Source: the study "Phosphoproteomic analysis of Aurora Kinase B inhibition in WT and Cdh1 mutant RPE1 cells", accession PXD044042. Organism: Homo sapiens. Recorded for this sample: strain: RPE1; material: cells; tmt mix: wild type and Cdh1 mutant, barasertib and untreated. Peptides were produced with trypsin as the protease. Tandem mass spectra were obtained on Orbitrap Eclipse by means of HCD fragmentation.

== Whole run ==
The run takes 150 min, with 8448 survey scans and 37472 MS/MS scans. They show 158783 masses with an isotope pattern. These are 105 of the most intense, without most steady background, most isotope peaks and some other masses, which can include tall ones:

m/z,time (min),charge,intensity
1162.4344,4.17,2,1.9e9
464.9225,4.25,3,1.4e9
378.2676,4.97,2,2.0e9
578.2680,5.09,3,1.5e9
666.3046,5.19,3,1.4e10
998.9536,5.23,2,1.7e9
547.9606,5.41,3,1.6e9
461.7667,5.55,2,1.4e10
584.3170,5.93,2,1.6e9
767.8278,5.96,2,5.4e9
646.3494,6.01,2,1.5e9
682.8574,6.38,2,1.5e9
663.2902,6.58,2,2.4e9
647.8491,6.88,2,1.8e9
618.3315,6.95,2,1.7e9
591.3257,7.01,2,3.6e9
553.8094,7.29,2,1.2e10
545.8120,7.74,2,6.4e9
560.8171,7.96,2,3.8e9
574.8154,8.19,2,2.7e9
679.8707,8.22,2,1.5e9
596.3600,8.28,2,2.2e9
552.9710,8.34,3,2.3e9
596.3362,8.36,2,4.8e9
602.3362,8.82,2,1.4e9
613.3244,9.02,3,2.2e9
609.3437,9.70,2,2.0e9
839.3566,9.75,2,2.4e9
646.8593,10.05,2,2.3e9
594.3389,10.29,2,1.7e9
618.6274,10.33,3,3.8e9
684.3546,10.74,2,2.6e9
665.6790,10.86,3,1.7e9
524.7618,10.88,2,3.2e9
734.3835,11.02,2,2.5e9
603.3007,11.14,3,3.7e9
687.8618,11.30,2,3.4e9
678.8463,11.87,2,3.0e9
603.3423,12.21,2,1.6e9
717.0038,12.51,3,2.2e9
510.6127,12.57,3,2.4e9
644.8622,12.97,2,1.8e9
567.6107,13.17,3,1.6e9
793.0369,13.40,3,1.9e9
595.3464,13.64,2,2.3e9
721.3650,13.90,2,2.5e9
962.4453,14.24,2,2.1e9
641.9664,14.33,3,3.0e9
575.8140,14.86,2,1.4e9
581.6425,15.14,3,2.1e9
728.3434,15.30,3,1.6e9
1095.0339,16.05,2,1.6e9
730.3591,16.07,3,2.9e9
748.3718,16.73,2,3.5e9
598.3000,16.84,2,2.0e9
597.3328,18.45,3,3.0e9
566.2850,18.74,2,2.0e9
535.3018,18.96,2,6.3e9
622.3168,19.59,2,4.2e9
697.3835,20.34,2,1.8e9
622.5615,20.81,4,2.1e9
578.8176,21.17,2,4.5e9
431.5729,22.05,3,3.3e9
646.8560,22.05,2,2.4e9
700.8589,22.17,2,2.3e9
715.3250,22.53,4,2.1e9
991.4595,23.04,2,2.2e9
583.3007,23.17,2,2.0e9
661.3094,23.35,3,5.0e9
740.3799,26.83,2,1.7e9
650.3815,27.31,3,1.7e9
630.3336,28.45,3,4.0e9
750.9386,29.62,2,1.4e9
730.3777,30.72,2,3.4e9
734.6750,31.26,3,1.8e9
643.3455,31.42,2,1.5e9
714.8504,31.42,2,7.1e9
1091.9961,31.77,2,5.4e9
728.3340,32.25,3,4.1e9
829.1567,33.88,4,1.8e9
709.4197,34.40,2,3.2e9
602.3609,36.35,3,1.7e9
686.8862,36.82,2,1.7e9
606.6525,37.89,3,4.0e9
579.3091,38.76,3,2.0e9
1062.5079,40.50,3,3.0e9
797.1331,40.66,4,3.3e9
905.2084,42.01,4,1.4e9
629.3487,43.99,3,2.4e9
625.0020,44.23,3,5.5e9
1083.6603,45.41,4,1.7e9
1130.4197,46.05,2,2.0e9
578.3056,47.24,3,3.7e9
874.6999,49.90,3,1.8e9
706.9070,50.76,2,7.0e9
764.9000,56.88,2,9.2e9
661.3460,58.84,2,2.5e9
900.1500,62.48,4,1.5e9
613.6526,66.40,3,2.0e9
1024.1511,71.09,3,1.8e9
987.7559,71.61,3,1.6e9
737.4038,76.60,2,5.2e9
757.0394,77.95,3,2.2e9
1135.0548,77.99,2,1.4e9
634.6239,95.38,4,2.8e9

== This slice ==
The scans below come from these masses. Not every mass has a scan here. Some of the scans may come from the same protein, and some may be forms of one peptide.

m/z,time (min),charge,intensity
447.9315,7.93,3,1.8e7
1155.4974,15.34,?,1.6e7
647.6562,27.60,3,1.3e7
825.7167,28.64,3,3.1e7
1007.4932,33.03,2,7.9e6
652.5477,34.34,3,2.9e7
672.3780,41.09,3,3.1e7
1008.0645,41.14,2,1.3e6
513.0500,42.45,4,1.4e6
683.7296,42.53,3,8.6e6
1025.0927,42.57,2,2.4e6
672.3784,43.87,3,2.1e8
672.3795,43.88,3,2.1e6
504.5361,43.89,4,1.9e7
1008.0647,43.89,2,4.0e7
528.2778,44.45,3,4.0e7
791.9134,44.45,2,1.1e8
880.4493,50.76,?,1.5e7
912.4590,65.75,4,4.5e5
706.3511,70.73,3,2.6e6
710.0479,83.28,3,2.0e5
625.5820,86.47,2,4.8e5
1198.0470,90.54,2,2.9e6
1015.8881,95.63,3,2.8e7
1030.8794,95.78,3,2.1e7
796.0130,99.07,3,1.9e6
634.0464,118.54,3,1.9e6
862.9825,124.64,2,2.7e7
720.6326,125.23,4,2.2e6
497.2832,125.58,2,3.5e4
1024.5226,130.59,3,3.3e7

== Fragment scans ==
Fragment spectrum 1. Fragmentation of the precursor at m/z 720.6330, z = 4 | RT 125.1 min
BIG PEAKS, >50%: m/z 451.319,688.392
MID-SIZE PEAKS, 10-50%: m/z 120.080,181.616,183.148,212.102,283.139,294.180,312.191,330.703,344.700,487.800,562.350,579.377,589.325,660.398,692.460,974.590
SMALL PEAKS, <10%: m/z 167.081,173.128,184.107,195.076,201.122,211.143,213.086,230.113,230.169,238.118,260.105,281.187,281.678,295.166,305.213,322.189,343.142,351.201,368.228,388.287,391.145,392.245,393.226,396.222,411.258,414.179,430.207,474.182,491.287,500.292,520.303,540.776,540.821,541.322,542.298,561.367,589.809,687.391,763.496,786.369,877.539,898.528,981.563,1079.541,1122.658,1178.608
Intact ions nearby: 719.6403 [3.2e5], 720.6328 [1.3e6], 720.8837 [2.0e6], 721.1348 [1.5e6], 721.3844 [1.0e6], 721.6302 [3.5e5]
Fragment ions: y1+ +K(tmtpro) at 451.32, y2+ +Q at 579.38, y3+ +L at 692.46, y4+ +A at 763.50, y5+ +N at 877.54, y6+ +P at 974.59, y6++ at 487.80, b1+ +(tmtpro)-S at 392.25, b2+ +Q at 520.30, b4+ +S(ph)V at 786.37, y2-H2O+ at 561.37, y2-NH3+ at 562.35, y2-NH3++ at 281.68, b3-H3PO4+ at 589.33, b4-H3PO4+ at 688.39, b6-H3PO4+ at 898.53, b7-H2O+ at 1079.54, b8-H2O+ at 1178.61, int TV-CO at 173.13, int PL-CO at 183.15, int PN-CO at 184.11, int TV at 201.12, int PL at 211.14, int PN at 212.10, int QT at 230.11, int MQ at 260.11, int PNA at 283.14, int PLT-H2O at 294.18, int PLT at 312.19, int MMQ at 391.15, int PNAL at 396.22, int VPLT at 411.26, int AFPN at 430.21, int PLTVM at 542.30, immonium F at 120.08, whole tag at 305.21
Putative peptide: (tmtpro)-SQS(ph)VPLTVMMQTAFPNALQK(tmtpro) (prob. 99%)

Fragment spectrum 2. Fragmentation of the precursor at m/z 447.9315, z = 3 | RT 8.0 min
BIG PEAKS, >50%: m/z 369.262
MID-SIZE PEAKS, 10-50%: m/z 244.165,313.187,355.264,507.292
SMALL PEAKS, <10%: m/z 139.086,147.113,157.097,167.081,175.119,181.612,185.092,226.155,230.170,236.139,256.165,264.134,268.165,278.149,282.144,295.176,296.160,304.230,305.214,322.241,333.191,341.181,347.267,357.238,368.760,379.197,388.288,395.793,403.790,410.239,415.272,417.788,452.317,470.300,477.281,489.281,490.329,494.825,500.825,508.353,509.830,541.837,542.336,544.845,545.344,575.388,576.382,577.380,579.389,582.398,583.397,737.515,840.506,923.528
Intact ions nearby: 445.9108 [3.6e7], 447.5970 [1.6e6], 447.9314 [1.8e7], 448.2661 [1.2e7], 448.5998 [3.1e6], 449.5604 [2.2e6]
Fragment ions: none made
Putative peptide: unknown

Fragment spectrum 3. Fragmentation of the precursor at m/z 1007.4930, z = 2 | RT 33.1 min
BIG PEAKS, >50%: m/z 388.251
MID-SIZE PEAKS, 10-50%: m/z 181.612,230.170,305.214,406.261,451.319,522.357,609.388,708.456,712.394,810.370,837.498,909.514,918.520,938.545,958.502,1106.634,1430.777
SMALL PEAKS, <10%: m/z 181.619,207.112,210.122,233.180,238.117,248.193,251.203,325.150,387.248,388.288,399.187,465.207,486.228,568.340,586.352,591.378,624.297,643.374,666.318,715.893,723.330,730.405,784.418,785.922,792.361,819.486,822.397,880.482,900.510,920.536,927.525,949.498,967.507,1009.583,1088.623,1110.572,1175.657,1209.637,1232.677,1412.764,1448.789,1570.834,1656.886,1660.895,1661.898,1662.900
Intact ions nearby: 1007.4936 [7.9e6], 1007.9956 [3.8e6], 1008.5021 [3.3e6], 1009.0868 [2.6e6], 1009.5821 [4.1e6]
Fragment ions: y1+ +K(tmtpro) at 451.32, y2+ +A at 522.36, y3+ +S at 609.39, y4+ +V at 708.46, y5+ +E at 837.50, y6+ +T at 938.55, y7+ +A at 1009.58, y8+ +P at 1106.63, b1+ +(tmtpro)-T(ph) at 486.23, y3-H2O+ at 591.38, y5-H2O+ at 819.49, y6-H2O+ at 920.54, y8-H2O+ at 1088.62, y9-H3PO4+ at 1175.66, y10-H3PO4+ at 1232.68, y12-H3PO4+ at 1430.78, y12-H3PO4++ at 715.89, b3-H3PO4+ at 586.35, b3-H2O+ at 666.32, b4-H3PO4+ at 643.37, b5-H3PO4+ at 810.37, p-H3PO4++ at 958.50, int PATE at 399.19, whole tag at 305.21
Putative peptide: (tmtpro)-T(ph)PTGS(ph)PATEVSAK(tmtpro) (prob. 99%)

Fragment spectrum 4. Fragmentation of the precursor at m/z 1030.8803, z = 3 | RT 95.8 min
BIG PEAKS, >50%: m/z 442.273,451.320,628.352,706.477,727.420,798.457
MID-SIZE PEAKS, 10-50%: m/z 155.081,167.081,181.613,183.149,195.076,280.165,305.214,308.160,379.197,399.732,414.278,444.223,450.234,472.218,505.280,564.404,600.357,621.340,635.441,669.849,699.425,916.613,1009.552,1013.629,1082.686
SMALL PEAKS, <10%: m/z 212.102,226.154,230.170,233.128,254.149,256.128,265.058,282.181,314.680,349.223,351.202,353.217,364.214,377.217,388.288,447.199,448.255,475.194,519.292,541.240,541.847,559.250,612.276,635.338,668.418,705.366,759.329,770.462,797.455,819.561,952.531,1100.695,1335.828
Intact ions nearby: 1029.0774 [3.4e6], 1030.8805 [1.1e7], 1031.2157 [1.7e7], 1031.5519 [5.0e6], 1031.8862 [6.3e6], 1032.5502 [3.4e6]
Fragment ions: y1+ +K(tmtpro) at 451.32, y2+ +L at 564.40, y3+ +A at 635.44, y4+ +A at 706.48, y5+ +I at 819.56, y6+ +P at 916.61, b1+ +(tmtpro)-H at 442.27, b2+ +W at 628.35, b2++ at 314.68, b3+ +V at 727.42, b3++ at 364.21, b4+ +A at 798.46, b4++ at 399.73, b5++ +P at 448.26, b6+ +G at 952.53, b7+ +G at 1009.55, b7++ at 505.28, b9++ +PY at 635.34, y8-H3PO4+ at 1082.69, y8-H3PO4++ at 541.85, y11-H3PO4+ at 1335.83, y11-H3PO4++ at 668.42, b10-H2O++ at 669.85, b11-H2O++ at 705.37, a1+ at 414.28, a2+ at 600.36, a3+ at 699.43, a4+ at 770.46, int PG at 155.08, int PGG at 212.10, int PGV at 254.15, int TPG at 256.13, int PS(ph) at 265.06, int PIA at 282.18, int PGVP at 351.20, int PIAA at 353.22, int PGGPY at 472.22, int PS(ph)PI at 475.19, int PGGPYS at 559.25, whole tag at 305.21
Putative peptide: (tmtpro)-HWVAPGGPYSAETPGVPS(ph)PIAALK(tmtpro) (prob. 70%); (tmtpro)-HWVAPGGPYS(ph)AETPGVPSPIAALK(tmtpro) (prob. 30%)
The doubt is over which residue is modified.

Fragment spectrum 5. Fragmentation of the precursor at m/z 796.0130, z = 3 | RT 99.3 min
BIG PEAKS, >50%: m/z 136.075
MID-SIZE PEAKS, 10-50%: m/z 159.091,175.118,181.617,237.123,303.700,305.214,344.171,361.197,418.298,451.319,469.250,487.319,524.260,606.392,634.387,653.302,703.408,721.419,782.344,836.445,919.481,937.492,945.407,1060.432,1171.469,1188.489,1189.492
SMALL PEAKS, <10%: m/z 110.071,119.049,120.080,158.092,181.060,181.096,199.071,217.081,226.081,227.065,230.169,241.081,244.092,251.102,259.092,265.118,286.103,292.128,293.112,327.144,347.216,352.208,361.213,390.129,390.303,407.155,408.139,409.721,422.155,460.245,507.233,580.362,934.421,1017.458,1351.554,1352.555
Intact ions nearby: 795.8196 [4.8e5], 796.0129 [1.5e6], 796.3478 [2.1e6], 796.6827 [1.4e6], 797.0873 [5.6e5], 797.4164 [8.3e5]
Fragment ions: y1+ +R at 175.12, y2+ +W at 361.20, y3+ +Y at 524.26, y4+ +E at 653.30, y5+ +E at 782.34, y6+ +Y at 945.41, y7+ +D at 1060.43, y8+ +Q at 1188.49, y9+ +Y at 1351.55, b1+ +(tmtpro)-L at 418.30, b5+ at 934.42, y1-NH3+ at 158.09, y2-NH3+ at 344.17, y3-NH3+ at 507.23, y8-NH3+ at 1171.47, b2-H3PO4+ at 487.32, b3-H3PO4+ at 634.39, b4-H3PO4+ at 721.42, b5-H3PO4+ at 836.45, b6-H3PO4+ at 937.49, b6-H2O+ at 1017.46, a1+ at 390.30, int DT-H2O at 199.07, int DT at 217.08, int TY-CO at 237.12, int EE-H2O at 241.08, int QD at 244.09, int EE at 259.09, int TY at 265.12, int YQ at 292.13, int YE at 293.11, int DYE-H2O at 390.13, int YQD at 407.16, int DYE at 408.14, int YEE at 422.16, immonium F at 120.08, immonium Y at 136.08, immonium W at 159.09, whole tag at 305.21, y8+ isotope at 1189.49
Putative peptide: (tmtpro)-LS(ph)FSDTYQDYEEYWR (prob. 90%); (tmtpro)-LSFS(ph)DTYQDYEEYWR (prob. 10%)
The doubt is over which residue is modified.

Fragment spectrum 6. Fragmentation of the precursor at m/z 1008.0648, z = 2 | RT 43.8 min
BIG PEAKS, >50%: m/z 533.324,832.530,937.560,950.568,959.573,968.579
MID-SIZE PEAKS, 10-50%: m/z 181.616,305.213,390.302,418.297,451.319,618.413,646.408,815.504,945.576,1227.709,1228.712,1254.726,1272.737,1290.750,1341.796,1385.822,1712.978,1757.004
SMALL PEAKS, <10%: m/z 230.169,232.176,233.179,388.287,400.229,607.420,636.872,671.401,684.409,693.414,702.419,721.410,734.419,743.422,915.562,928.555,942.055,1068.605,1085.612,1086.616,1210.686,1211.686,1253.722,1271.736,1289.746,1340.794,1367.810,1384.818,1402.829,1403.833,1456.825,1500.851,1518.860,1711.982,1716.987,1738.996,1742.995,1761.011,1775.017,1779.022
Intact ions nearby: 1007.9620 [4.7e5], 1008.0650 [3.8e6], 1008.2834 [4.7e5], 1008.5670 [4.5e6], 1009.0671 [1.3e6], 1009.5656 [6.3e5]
Fragment ions: y1+ +K(tmtpro) at 451.32, y2+ +R at 607.42, y4+ +PQ at 832.53, b1+ +(tmtpro)-L at 418.30, b2+ +D at 533.32, b3+ +I at 646.41, y4-NH3+ at 815.50, y5-H3PO4+ at 915.56, y9-H3PO4+ at 1271.74, y10-H3PO4+ at 1384.82, b8-H3PO4+ at 1085.61, a1+ at 390.30, a3+ at 618.41, whole tag at 305.21, b8-H3PO4+ isotope at 1086.62
Putative peptide: (tmtpro)-LDIPTGTT(ph)PQRK(tmtpro) (prob. 90%)

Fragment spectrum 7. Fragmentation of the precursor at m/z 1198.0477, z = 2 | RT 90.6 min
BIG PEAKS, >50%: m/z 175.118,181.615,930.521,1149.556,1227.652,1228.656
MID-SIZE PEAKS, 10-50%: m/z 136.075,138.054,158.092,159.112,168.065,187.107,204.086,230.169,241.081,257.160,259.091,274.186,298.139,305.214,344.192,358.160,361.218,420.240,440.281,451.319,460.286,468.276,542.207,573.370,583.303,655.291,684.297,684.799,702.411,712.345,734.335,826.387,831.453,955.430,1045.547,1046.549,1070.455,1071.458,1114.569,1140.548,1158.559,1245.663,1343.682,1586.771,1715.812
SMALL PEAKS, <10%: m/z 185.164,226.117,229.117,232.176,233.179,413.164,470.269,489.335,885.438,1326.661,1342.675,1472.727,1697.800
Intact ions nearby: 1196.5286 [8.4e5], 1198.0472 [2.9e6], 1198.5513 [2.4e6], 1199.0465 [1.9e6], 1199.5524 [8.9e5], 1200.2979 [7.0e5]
Fragment ions: y1+ +R at 175.12, y2+ +V at 274.19, y3+ +S at 361.22, y4+ +V at 460.29, y5+ +I at 573.37, y6+ +E at 702.41, y7+ +E at 831.45, y8+ +V at 930.52, y9+ +D at 1045.55, b1+ +(tmtpro)-Y at 468.28, b2+ +D at 583.30, b3+ +E at 712.35, b4+ +N at 826.39, b5+ +E at 955.43, b6+ +D at 1070.46, y1-NH3+ at 158.09, y2-NH3+ at 257.16, y3-NH3+ at 344.19, y10-H3PO4+ at 1114.57, y11-H3PO4+ at 1227.65, y12-H3PO4+ at 1342.68, a1+ at 440.28, int VS-CO at 159.11, int VS at 187.11, int DL at 229.12, int EE-H2O at 241.08, int EE at 259.09, int EDL at 358.16, immonium Y at 136.08, whole tag at 305.21, y9+ isotope at 1046.55, b6+ isotope at 1071.46, y11-H3PO4+ isotope at 1228.66
Putative peptide: (tmtpro)-YDENEDLS(ph)DVEEIVSVR (prob. 99%)

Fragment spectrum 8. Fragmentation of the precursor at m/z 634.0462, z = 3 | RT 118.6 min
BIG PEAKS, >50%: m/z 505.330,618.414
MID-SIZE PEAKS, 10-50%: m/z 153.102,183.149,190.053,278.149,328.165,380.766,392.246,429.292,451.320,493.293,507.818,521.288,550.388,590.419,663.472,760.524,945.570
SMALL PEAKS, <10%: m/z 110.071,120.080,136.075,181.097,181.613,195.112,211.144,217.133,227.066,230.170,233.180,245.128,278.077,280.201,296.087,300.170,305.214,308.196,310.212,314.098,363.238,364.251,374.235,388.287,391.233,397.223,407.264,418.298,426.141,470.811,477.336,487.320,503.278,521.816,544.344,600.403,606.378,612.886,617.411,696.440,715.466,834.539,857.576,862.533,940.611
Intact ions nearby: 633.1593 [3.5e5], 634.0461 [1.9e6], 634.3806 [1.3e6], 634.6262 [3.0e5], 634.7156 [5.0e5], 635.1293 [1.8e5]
Fragment ions: y1+ +K(tmtpro) at 451.32, y2+ +V at 550.39, y3+ +I at 663.47, y4+ +P at 760.52, y4++ at 380.77, y5+ +P at 857.58, y5++ at 429.29, b1+ +(tmtpro)-S at 392.25, b2+ +I at 505.33, b3+ +L at 618.41, b4+ +P at 715.47, b5+ +F at 862.53, y6-H3PO4+ at 940.61, y6-H3PO4++ at 470.81, y7-H3PO4++ at 544.34, b2-H2O+ at 487.32, b3-H2O+ at 600.40, b6-H3PO4+ at 945.57, a1+ at 364.25, a2+ at 477.34, a3+ at 590.42, a5+ at 834.54, int LP-CO at 183.15, int PP at 195.11, int LP at 211.14, int PF-CO at 217.13, int PF at 245.13, int PPI at 308.20, int PIV at 310.21, int PPIV at 407.26, int PFT(ph) at 426.14, immonium F at 120.08, whole tag at 305.21
Putative peptide: (tmtpro)-SILPFT(ph)PPIVK(tmtpro) (prob. 99%)

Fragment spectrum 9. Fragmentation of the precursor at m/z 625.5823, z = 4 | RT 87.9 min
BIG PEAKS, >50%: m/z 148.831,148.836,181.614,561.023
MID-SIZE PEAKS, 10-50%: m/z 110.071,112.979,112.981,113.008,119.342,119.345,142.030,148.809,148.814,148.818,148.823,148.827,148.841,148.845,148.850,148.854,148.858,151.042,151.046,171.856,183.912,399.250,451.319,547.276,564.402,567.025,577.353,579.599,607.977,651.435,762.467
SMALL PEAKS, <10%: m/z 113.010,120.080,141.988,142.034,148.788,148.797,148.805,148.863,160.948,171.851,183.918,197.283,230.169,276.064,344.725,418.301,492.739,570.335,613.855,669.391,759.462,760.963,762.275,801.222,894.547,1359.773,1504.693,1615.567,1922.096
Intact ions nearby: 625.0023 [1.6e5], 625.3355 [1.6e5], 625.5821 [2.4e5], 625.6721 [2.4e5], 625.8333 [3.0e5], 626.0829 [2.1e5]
Fragment ions: none made
Putative peptide: unassigned

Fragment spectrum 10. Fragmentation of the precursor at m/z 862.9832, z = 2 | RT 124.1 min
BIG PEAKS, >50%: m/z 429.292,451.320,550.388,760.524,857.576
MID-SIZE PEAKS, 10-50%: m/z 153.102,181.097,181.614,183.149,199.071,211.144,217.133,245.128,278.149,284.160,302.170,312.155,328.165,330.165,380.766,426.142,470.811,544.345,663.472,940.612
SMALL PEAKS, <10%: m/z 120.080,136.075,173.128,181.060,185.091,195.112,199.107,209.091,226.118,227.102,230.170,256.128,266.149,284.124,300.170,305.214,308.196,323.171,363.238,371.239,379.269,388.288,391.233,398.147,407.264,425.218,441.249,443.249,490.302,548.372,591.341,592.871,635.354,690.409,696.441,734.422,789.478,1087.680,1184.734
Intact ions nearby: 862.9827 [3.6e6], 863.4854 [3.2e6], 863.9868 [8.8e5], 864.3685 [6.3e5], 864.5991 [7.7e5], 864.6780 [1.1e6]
Against scan 8, the neutral mass is about 175.16 Da lighter. Recurring here: that scan's y1+, y2+, y3+, y4+ and y5+. Moved by the same mass: scan 8's b2+ to 330.17 (b3+ here), b3+ to 443.25 (b4+ here).
Fragment ions: y1+ +K(tmtpro) at 451.32, y2+ +V at 550.39, y3+ +I at 663.47, y4+ +P at 760.52, y5+ +P at 857.58, b3+ +(ac)-SSI at 330.17, b4+ +L at 443.25, y6-H3PO4+ at 940.61, y6-H3PO4++ at 470.81, y7-H3PO4+ at 1087.68, y7-H3PO4++ at 544.35, y8-H3PO4+ at 1184.73, y8-H3PO4++ at 592.87, b2-H2O+ at 199.07, b3-H2O+ at 312.16, a3+ at 302.17, int LP-CO at 183.15, int PP at 195.11, int LP at 211.14, int PF-CO at 217.13, int PF at 245.13, int PPI at 308.20, int PPIV at 407.26, int PFT(ph) at 426.14, immonium F at 120.08, whole tag at 305.21
Putative peptide: (ac)-SSILPFT(ph)PPIVK(tmtpro) (prob. 99%)

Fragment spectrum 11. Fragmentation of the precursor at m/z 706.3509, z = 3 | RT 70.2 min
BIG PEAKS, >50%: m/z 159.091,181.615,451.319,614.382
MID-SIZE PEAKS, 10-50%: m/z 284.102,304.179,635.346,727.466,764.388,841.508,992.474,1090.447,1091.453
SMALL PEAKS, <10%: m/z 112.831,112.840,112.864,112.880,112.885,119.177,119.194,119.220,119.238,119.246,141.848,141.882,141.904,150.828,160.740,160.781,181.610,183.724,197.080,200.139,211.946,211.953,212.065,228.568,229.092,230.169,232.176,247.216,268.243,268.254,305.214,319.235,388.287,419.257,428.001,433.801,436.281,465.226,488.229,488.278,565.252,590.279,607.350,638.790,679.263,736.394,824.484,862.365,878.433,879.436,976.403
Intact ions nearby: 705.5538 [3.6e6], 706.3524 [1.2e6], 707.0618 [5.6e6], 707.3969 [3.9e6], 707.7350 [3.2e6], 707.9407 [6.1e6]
Fragment ions: y1+ +K(tmtpro) at 451.32, y2+ +Y at 614.38, y3+ +I at 727.47, y4+ +N at 841.51, b2+ +(tmtpro)-GG at 419.26, b5+ +S(ph)FE at 862.37, b6+ +N at 976.40, b7+ +N at 1090.45, y4-NH3+ at 824.48, b3-H3PO4+ at 488.28, b4-H3PO4+ at 635.35, b5-H3PO4+ at 764.39, b6-H3PO4+ at 878.43, b7-H3PO4+ at 992.47, int NN at 229.09, immonium W at 159.09, whole tag at 305.21, b7+ isotope at 1091.45
Putative peptide: (tmtpro)-GGS(ph)FENNWNIYK(tmtpro) (prob. 99%)

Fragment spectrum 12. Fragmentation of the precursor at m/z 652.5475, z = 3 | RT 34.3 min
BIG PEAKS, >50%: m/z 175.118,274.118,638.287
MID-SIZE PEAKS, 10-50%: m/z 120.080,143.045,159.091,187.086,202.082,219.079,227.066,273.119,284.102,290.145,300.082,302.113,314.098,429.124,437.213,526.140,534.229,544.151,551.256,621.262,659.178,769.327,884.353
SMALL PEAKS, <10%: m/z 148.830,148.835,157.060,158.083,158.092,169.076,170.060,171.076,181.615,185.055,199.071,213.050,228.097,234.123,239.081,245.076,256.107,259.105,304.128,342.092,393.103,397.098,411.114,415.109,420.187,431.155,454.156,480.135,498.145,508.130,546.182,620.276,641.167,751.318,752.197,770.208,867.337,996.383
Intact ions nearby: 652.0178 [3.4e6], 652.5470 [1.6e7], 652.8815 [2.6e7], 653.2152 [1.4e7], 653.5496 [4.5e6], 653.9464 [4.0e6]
Fragment ions: none made
Putative peptide: not identified

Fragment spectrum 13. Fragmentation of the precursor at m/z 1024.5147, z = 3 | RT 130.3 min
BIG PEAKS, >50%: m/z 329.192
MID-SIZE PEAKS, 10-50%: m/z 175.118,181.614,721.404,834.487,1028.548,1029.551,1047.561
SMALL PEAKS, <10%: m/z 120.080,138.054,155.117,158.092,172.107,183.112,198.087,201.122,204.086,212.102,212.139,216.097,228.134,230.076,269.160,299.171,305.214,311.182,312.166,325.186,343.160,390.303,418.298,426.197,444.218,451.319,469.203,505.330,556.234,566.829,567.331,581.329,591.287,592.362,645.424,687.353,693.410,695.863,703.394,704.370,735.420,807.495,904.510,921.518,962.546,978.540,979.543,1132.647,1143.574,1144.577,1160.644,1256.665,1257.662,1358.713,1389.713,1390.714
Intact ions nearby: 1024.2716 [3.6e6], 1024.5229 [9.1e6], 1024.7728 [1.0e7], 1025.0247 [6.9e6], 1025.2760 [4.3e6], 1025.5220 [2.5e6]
Fragment ions: y1+ +R at 175.12, y3+ +PG at 329.19, y4+ +D at 444.22, y5+ +F at 591.29, y6+ +L at 704.37, y9+ +PNL at 1028.55, y10+ +D at 1143.57, y11+ +L at 1256.67, b1+ +(tmtpro)-L at 418.30, b2+ +S at 505.33, b3+ +S at 592.36, b4+ +E at 721.40, b5+ +L at 834.49, b6+ +S at 921.52, b7+ +G at 978.54, y1-NH3+ at 158.09, y3-H2O+ at 311.18, y3-NH3+ at 312.17, b4-H2O+ at 703.39, b8-H3PO4+ at 1047.56, b9-H3PO4+ at 1160.64, b11-H3PO4+ at 1389.71, a1+ at 390.30, a4+ at 693.41, int LS-H2O at 183.11, int NT-H2O at 198.09, int LS at 201.12, int PN at 212.10, int NT at 216.10, int IN at 228.13, int ND at 230.08, int PNL at 325.19, int IND at 343.16, immonium F at 120.08, whole tag at 305.21, b7+ isotope at 979.54, y9+ isotope at 1029.55, y10+ isotope at 1144.58, y11+ isotope at 1257.66
Putative peptide: (tmtpro)-LSSELSGS(ph)INDLNTLDPNLLFDPGR (prob. 95%)

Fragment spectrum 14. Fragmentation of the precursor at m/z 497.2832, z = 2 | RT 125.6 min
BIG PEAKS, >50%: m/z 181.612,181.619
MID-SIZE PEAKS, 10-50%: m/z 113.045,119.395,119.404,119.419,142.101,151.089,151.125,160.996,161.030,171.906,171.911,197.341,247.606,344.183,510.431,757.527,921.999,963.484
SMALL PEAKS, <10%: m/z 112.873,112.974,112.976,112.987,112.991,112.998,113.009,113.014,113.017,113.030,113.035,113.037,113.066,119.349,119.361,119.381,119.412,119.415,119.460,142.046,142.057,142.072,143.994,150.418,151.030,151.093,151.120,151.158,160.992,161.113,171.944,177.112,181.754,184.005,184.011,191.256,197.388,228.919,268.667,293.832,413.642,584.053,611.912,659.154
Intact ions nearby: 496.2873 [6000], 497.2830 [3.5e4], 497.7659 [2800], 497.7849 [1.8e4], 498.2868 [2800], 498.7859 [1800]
Fragment ions: none made
Putative peptide: unassigned

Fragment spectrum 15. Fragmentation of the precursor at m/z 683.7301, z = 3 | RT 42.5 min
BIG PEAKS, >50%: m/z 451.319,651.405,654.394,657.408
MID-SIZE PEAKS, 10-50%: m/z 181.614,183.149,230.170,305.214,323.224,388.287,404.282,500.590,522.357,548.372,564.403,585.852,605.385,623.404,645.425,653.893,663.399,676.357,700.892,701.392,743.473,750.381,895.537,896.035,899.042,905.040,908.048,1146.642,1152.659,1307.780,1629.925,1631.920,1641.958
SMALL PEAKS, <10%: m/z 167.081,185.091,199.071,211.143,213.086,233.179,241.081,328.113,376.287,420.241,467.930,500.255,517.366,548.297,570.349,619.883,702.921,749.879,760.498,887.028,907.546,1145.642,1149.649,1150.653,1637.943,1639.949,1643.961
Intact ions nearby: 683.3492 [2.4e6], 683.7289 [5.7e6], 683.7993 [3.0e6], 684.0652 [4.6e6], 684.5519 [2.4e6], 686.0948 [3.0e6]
Fragment ions: y1+ +K(tmtpro) at 451.32, y2+ +P at 548.37, y3+ +P at 645.43, y7++ at 548.30, b1+ +(tmtpro)-V at 404.28, b2+ +I at 517.37, b4+ +SR at 760.50, b4-NH3+ at 743.47, b10-H3PO4++ at 653.89, a1+ at 376.29, whole tag at 305.21
Putative peptide: (tmtpro)-VISRPPPSVS(ph)PPK(tmtpro) (prob. 95%)

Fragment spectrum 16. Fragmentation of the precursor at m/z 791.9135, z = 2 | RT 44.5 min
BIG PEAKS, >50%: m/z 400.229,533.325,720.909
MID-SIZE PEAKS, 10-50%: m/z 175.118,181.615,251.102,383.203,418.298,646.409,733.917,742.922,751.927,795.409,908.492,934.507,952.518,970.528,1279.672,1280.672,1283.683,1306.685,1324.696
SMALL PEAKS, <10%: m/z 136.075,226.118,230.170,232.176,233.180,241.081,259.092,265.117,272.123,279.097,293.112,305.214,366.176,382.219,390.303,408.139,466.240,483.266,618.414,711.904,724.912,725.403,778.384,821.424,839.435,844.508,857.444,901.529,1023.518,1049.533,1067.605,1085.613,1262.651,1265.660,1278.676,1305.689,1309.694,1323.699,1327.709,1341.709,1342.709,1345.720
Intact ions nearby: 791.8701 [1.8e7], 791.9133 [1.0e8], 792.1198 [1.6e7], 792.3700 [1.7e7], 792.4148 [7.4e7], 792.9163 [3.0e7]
Compared with scan 6, the neutral mass is about 432.30 Da lighter. The peaks in common include that scan's b1+, b2+ and b3+. Shifted by that mass: that scan's y2+ to 175.12 (y1+ here), y4+ to 400.23 (y3+ here).
Fragment ions: y1+ +R at 175.12, y3+ +PQ at 400.23, b1+ +(tmtpro)-L at 418.30, b2+ +D at 533.33, b3+ +I at 646.41, b5+ +PT at 844.51, b6+ +G at 901.53, y3-H2O+ at 382.22, y3-NH3+ at 383.20, y4-H3PO4+ at 483.27, y8-H3PO4+ at 839.44, y9-H3PO4+ at 952.52, b8-H3PO4+ at 1085.61, a1+ at 390.30, a3+ at 618.41, p-H3PO4++ at 742.92, whole tag at 305.21
Putative peptide: (tmtpro)-LDIPTGTT(ph)PQR (prob. 98%)

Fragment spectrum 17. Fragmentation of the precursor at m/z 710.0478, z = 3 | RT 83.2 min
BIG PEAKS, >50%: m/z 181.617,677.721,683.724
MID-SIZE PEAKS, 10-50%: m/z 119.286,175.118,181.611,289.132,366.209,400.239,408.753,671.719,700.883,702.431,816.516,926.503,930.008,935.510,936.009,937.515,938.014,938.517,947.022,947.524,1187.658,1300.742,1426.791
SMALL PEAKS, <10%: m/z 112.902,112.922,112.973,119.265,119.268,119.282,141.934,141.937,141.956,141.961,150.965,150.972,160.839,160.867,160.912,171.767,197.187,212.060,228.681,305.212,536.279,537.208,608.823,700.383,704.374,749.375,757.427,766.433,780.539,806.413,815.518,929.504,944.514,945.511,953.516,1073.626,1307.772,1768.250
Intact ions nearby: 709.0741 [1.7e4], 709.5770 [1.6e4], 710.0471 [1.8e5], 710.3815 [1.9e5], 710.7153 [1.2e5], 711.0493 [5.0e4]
Fragment ions: y1+ +R at 175.12, y6+ at 702.43, y7+ +I at 815.52, b11++ at 749.38, y2-NH3+ at 289.13, b5-H3PO4++ at 366.21, b11-H3PO4++ at 700.38, p-NH3+++ at 704.37, whole tag at 305.21, b11-H3PO4++ isotope at 700.88
Putative peptide: (tmtpro)-GSRGS(ph)LNEQIALVLMR (prob. 60%); (tmtpro)-GS(ph)RGSLNEQIALVLMR (prob. 25%)
The doubt is over which residue is modified.

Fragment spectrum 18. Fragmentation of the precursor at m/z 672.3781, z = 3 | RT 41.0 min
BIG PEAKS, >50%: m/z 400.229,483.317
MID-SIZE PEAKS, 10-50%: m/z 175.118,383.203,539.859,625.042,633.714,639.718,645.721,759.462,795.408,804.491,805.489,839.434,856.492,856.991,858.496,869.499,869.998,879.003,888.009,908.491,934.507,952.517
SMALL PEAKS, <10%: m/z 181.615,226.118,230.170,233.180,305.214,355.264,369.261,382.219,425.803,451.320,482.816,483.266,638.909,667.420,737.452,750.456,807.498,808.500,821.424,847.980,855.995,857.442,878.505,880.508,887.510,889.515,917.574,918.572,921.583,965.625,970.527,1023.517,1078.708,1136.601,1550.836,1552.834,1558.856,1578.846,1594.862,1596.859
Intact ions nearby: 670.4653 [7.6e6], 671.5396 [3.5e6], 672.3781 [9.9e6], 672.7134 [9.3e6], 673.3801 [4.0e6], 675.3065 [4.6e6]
Compared with scan 16, this peptide measures about 432.30 Da heavier. The peaks in common include that scan's y1+ and y3+. Moved by the same mass: that scan's b2+ to 965.63 (b3+ here), b3+ to 1078.71 (b4+ here).
Fragment ions: y1+ +R at 175.12, y3+ +PQ at 400.23, b1++ +(tmtpro)-K(tmtpro) at 369.26, b2++ +L at 425.80, b3+ +D at 965.63, b3++ at 483.32, b4+ +I at 1078.71, b4++ at 539.86, b6++ +PT at 638.91, b7++ +G at 667.42, y3-H2O+ at 382.22, y3-NH3+ at 383.20, y4-H3PO4+ at 483.27, y8-H3PO4+ at 839.43, y9-H3PO4+ at 952.52, b9-H3PO4++ at 759.46, p-H3PO4+++ at 639.72, int PQ at 226.12, whole tag at 305.21
Putative peptide: (tmtpro)-K(tmtpro)LDIPTGTT(ph)PQR (prob. 98%)

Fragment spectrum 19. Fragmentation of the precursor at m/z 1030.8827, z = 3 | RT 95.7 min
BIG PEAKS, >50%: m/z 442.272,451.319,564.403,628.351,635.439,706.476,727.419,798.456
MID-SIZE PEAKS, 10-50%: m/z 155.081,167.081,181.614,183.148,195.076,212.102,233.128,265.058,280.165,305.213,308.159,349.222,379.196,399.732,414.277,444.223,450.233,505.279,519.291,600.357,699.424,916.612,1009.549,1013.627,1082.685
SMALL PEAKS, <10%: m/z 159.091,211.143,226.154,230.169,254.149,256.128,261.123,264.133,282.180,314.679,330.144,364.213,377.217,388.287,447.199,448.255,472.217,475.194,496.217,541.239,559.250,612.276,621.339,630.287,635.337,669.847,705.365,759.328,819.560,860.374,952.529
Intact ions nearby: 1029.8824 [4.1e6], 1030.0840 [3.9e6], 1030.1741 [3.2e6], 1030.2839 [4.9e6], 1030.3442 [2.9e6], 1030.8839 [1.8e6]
Fragment ions: y1+ +K(tmtpro) at 451.32, y2+ +L at 564.40, y3+ +A at 635.44, y4+ +A at 706.48, y5+ +I at 819.56, y6+ +P at 916.61, b1+ +(tmtpro)-H at 442.27, b2+ +W at 628.35, b2++ at 314.68, b3+ +V at 727.42, b3++ at 364.21, b4+ +A at 798.46, b4++ at 399.73, b5++ +P at 448.26, b6+ +G at 952.53, b7+ +G at 1009.55, b7++ at 505.28, b9++ +PY at 635.34, y8-H2O+ at 1082.69, b10-H3PO4++ at 669.85, b11-H3PO4++ at 705.37, a1+ at 414.28, a2+ at 600.36, a3+ at 699.42, int PG at 155.08, int PI-CO at 183.15, int PI at 211.14, int PGG at 212.10, int PY-CO at 233.13, int PGV at 254.15, int TPG at 256.13, int PY at 261.12, int PIA at 282.18, int PGGPY at 472.22, immonium W at 159.09, whole tag at 305.21
Putative peptide: (tmtpro)-HWVAPGGPYS(ph)AETPGVPSPIAALK(tmtpro) (prob. 55%); (tmtpro)-HWVAPGGPYSAETPGVPS(ph)PIAALK(tmtpro) (prob. 40%)
The doubt is over which residue is modified.

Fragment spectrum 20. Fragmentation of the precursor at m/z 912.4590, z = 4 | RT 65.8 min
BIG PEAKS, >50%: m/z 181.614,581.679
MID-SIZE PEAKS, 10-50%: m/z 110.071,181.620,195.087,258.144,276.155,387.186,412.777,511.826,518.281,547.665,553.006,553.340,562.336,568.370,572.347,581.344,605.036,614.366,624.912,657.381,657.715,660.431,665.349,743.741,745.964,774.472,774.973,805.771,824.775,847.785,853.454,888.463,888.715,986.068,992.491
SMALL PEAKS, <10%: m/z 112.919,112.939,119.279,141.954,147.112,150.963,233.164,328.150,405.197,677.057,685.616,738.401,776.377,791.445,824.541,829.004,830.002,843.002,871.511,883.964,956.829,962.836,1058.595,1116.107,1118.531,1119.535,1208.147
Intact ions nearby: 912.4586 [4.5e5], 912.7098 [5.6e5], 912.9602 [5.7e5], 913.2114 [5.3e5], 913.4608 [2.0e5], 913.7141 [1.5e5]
Fragment ions: none made
Putative peptide: none found

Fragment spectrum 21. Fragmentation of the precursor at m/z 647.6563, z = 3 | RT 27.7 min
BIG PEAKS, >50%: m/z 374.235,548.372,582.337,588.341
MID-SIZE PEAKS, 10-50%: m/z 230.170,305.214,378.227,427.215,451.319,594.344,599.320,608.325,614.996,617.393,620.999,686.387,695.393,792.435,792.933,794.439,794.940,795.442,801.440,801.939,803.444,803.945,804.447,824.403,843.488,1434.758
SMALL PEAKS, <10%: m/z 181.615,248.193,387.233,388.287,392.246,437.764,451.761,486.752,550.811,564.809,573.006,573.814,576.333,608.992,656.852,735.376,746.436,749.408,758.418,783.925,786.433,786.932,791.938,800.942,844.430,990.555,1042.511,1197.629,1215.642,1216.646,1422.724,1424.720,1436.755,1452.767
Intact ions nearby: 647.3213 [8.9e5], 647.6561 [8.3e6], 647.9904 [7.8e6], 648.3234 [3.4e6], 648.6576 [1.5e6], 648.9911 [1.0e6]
Fragment ions: y1+ +K(tmtpro) at 451.32, y2+ +P at 548.37, y9++ at 735.38, b4++ at 427.22, y3-H3PO4+ at 617.39, y4-H3PO4+ at 746.44, y5-H3PO4+ at 843.49, y6-H3PO4+ at 990.56, y9-H3PO4++ at 686.39, b4-H3PO4++ at 378.23, b5-H3PO4++ at 451.76, b7-H3PO4++ at 564.81, p-H3PO4+++ at 615.00, whole tag at 305.21
Putative peptide: (tmtpro)-S(ph)PQRFPES(ph)PK(tmtpro) (prob. 99%)

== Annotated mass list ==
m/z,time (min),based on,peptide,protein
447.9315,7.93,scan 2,unknown,-
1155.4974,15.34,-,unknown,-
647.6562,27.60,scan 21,(tmtpro)-S(ph)PQRFPES(ph)PK(tmtpro),ANKRD11
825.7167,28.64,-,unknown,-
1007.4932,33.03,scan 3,(tmtpro)-T(ph)PTGS(ph)PATEVSAK(tmtpro),KDM2B
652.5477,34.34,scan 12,unknown,-
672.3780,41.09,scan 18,(tmtpro)-K(tmtpro)LDIPTGTT(ph)PQR,KIF11
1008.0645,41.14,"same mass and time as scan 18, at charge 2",(tmtpro)-K(tmtpro)LDIPTGTT(ph)PQR,KIF11
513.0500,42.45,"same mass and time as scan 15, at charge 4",(tmtpro)-VISRPPPSVS(ph)PPK(tmtpro),KDM2B
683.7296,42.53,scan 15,(tmtpro)-VISRPPPSVS(ph)PPK(tmtpro),KDM2B
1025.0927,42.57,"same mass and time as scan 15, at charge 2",(tmtpro)-VISRPPPSVS(ph)PPK(tmtpro),KDM2B
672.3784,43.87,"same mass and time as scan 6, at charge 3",(tmtpro)-LDIPTGTT(ph)PQRK(tmtpro),KIF11
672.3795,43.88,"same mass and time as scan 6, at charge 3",(tmtpro)-LDIPTGTT(ph)PQRK(tmtpro),KIF11
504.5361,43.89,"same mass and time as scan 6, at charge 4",(tmtpro)-LDIPTGTT(ph)PQRK(tmtpro),KIF11
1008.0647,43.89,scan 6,(tmtpro)-LDIPTGTT(ph)PQRK(tmtpro),KIF11
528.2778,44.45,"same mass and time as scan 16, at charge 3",(tmtpro)-LDIPTGTT(ph)PQR,KIF11
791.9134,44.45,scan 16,(tmtpro)-LDIPTGTT(ph)PQR,KIF11
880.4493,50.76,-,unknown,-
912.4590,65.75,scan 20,unknown,-
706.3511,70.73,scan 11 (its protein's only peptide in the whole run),(tmtpro)-GGS(ph)FENNWNIYK(tmtpro),PFKL (rests on one peptide)
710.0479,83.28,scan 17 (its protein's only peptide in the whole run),(tmtpro)-GSRGS(ph)LNEQIALVLMR (site uncertain),ACBD5 (rests on one peptide)
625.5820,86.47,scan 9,unknown,-
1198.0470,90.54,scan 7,(tmtpro)-YDENEDLS(ph)DVEEIVSVR,KDM2B
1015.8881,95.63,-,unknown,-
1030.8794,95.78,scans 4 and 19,(tmtpro)-HWVAPGGPYSAETPGVPS(ph)PIAALK(tmtpro) (site uncertain),IRF2BP1
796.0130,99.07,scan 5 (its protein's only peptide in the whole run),(tmtpro)-LS(ph)FSDTYQDYEEYWR (site uncertain),DDX20 (rests on one peptide)
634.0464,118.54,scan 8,(tmtpro)-SILPFT(ph)PPIVK(tmtpro),SMAD3
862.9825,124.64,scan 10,(ac)-SSILPFT(ph)PPIVK(tmtpro),SMAD3
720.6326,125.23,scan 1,(tmtpro)-SQS(ph)VPLTVMMQTAFPNALQK(tmtpro),RFX7
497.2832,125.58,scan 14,unknown,-
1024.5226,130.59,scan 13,(tmtpro)-LSSELSGS(ph)INDLNTLDPNLLFDPGR,RFX7

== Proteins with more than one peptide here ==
- Scans 1 and 13: 2 peptides of DNA-binding protein RFX7 (RFX7, Q2KHR2). These scans cover residues 1223-1242 and 1386-1410 of its 1460 residues.
- Scans 3, 7 and 15: 3 peptides of Lysine-specific demethylase 2B (KDM2B, Q8NHM5). These scans cover residues 50-66, 493-505 and 1022-1034 of its 1336 residues.
- Scans 6, 16 and 18: 3 peptides of Kinesin-like protein KIF11 (KIF11, P52732). These scans cover residues 918-930 of its 1056 residues.
- Scans 8 and 10: 2 peptides of Mothers against decapentaplegic homolog 3 (SMAD3, P84022). These scans cover residues 2-13 of its 425 residues.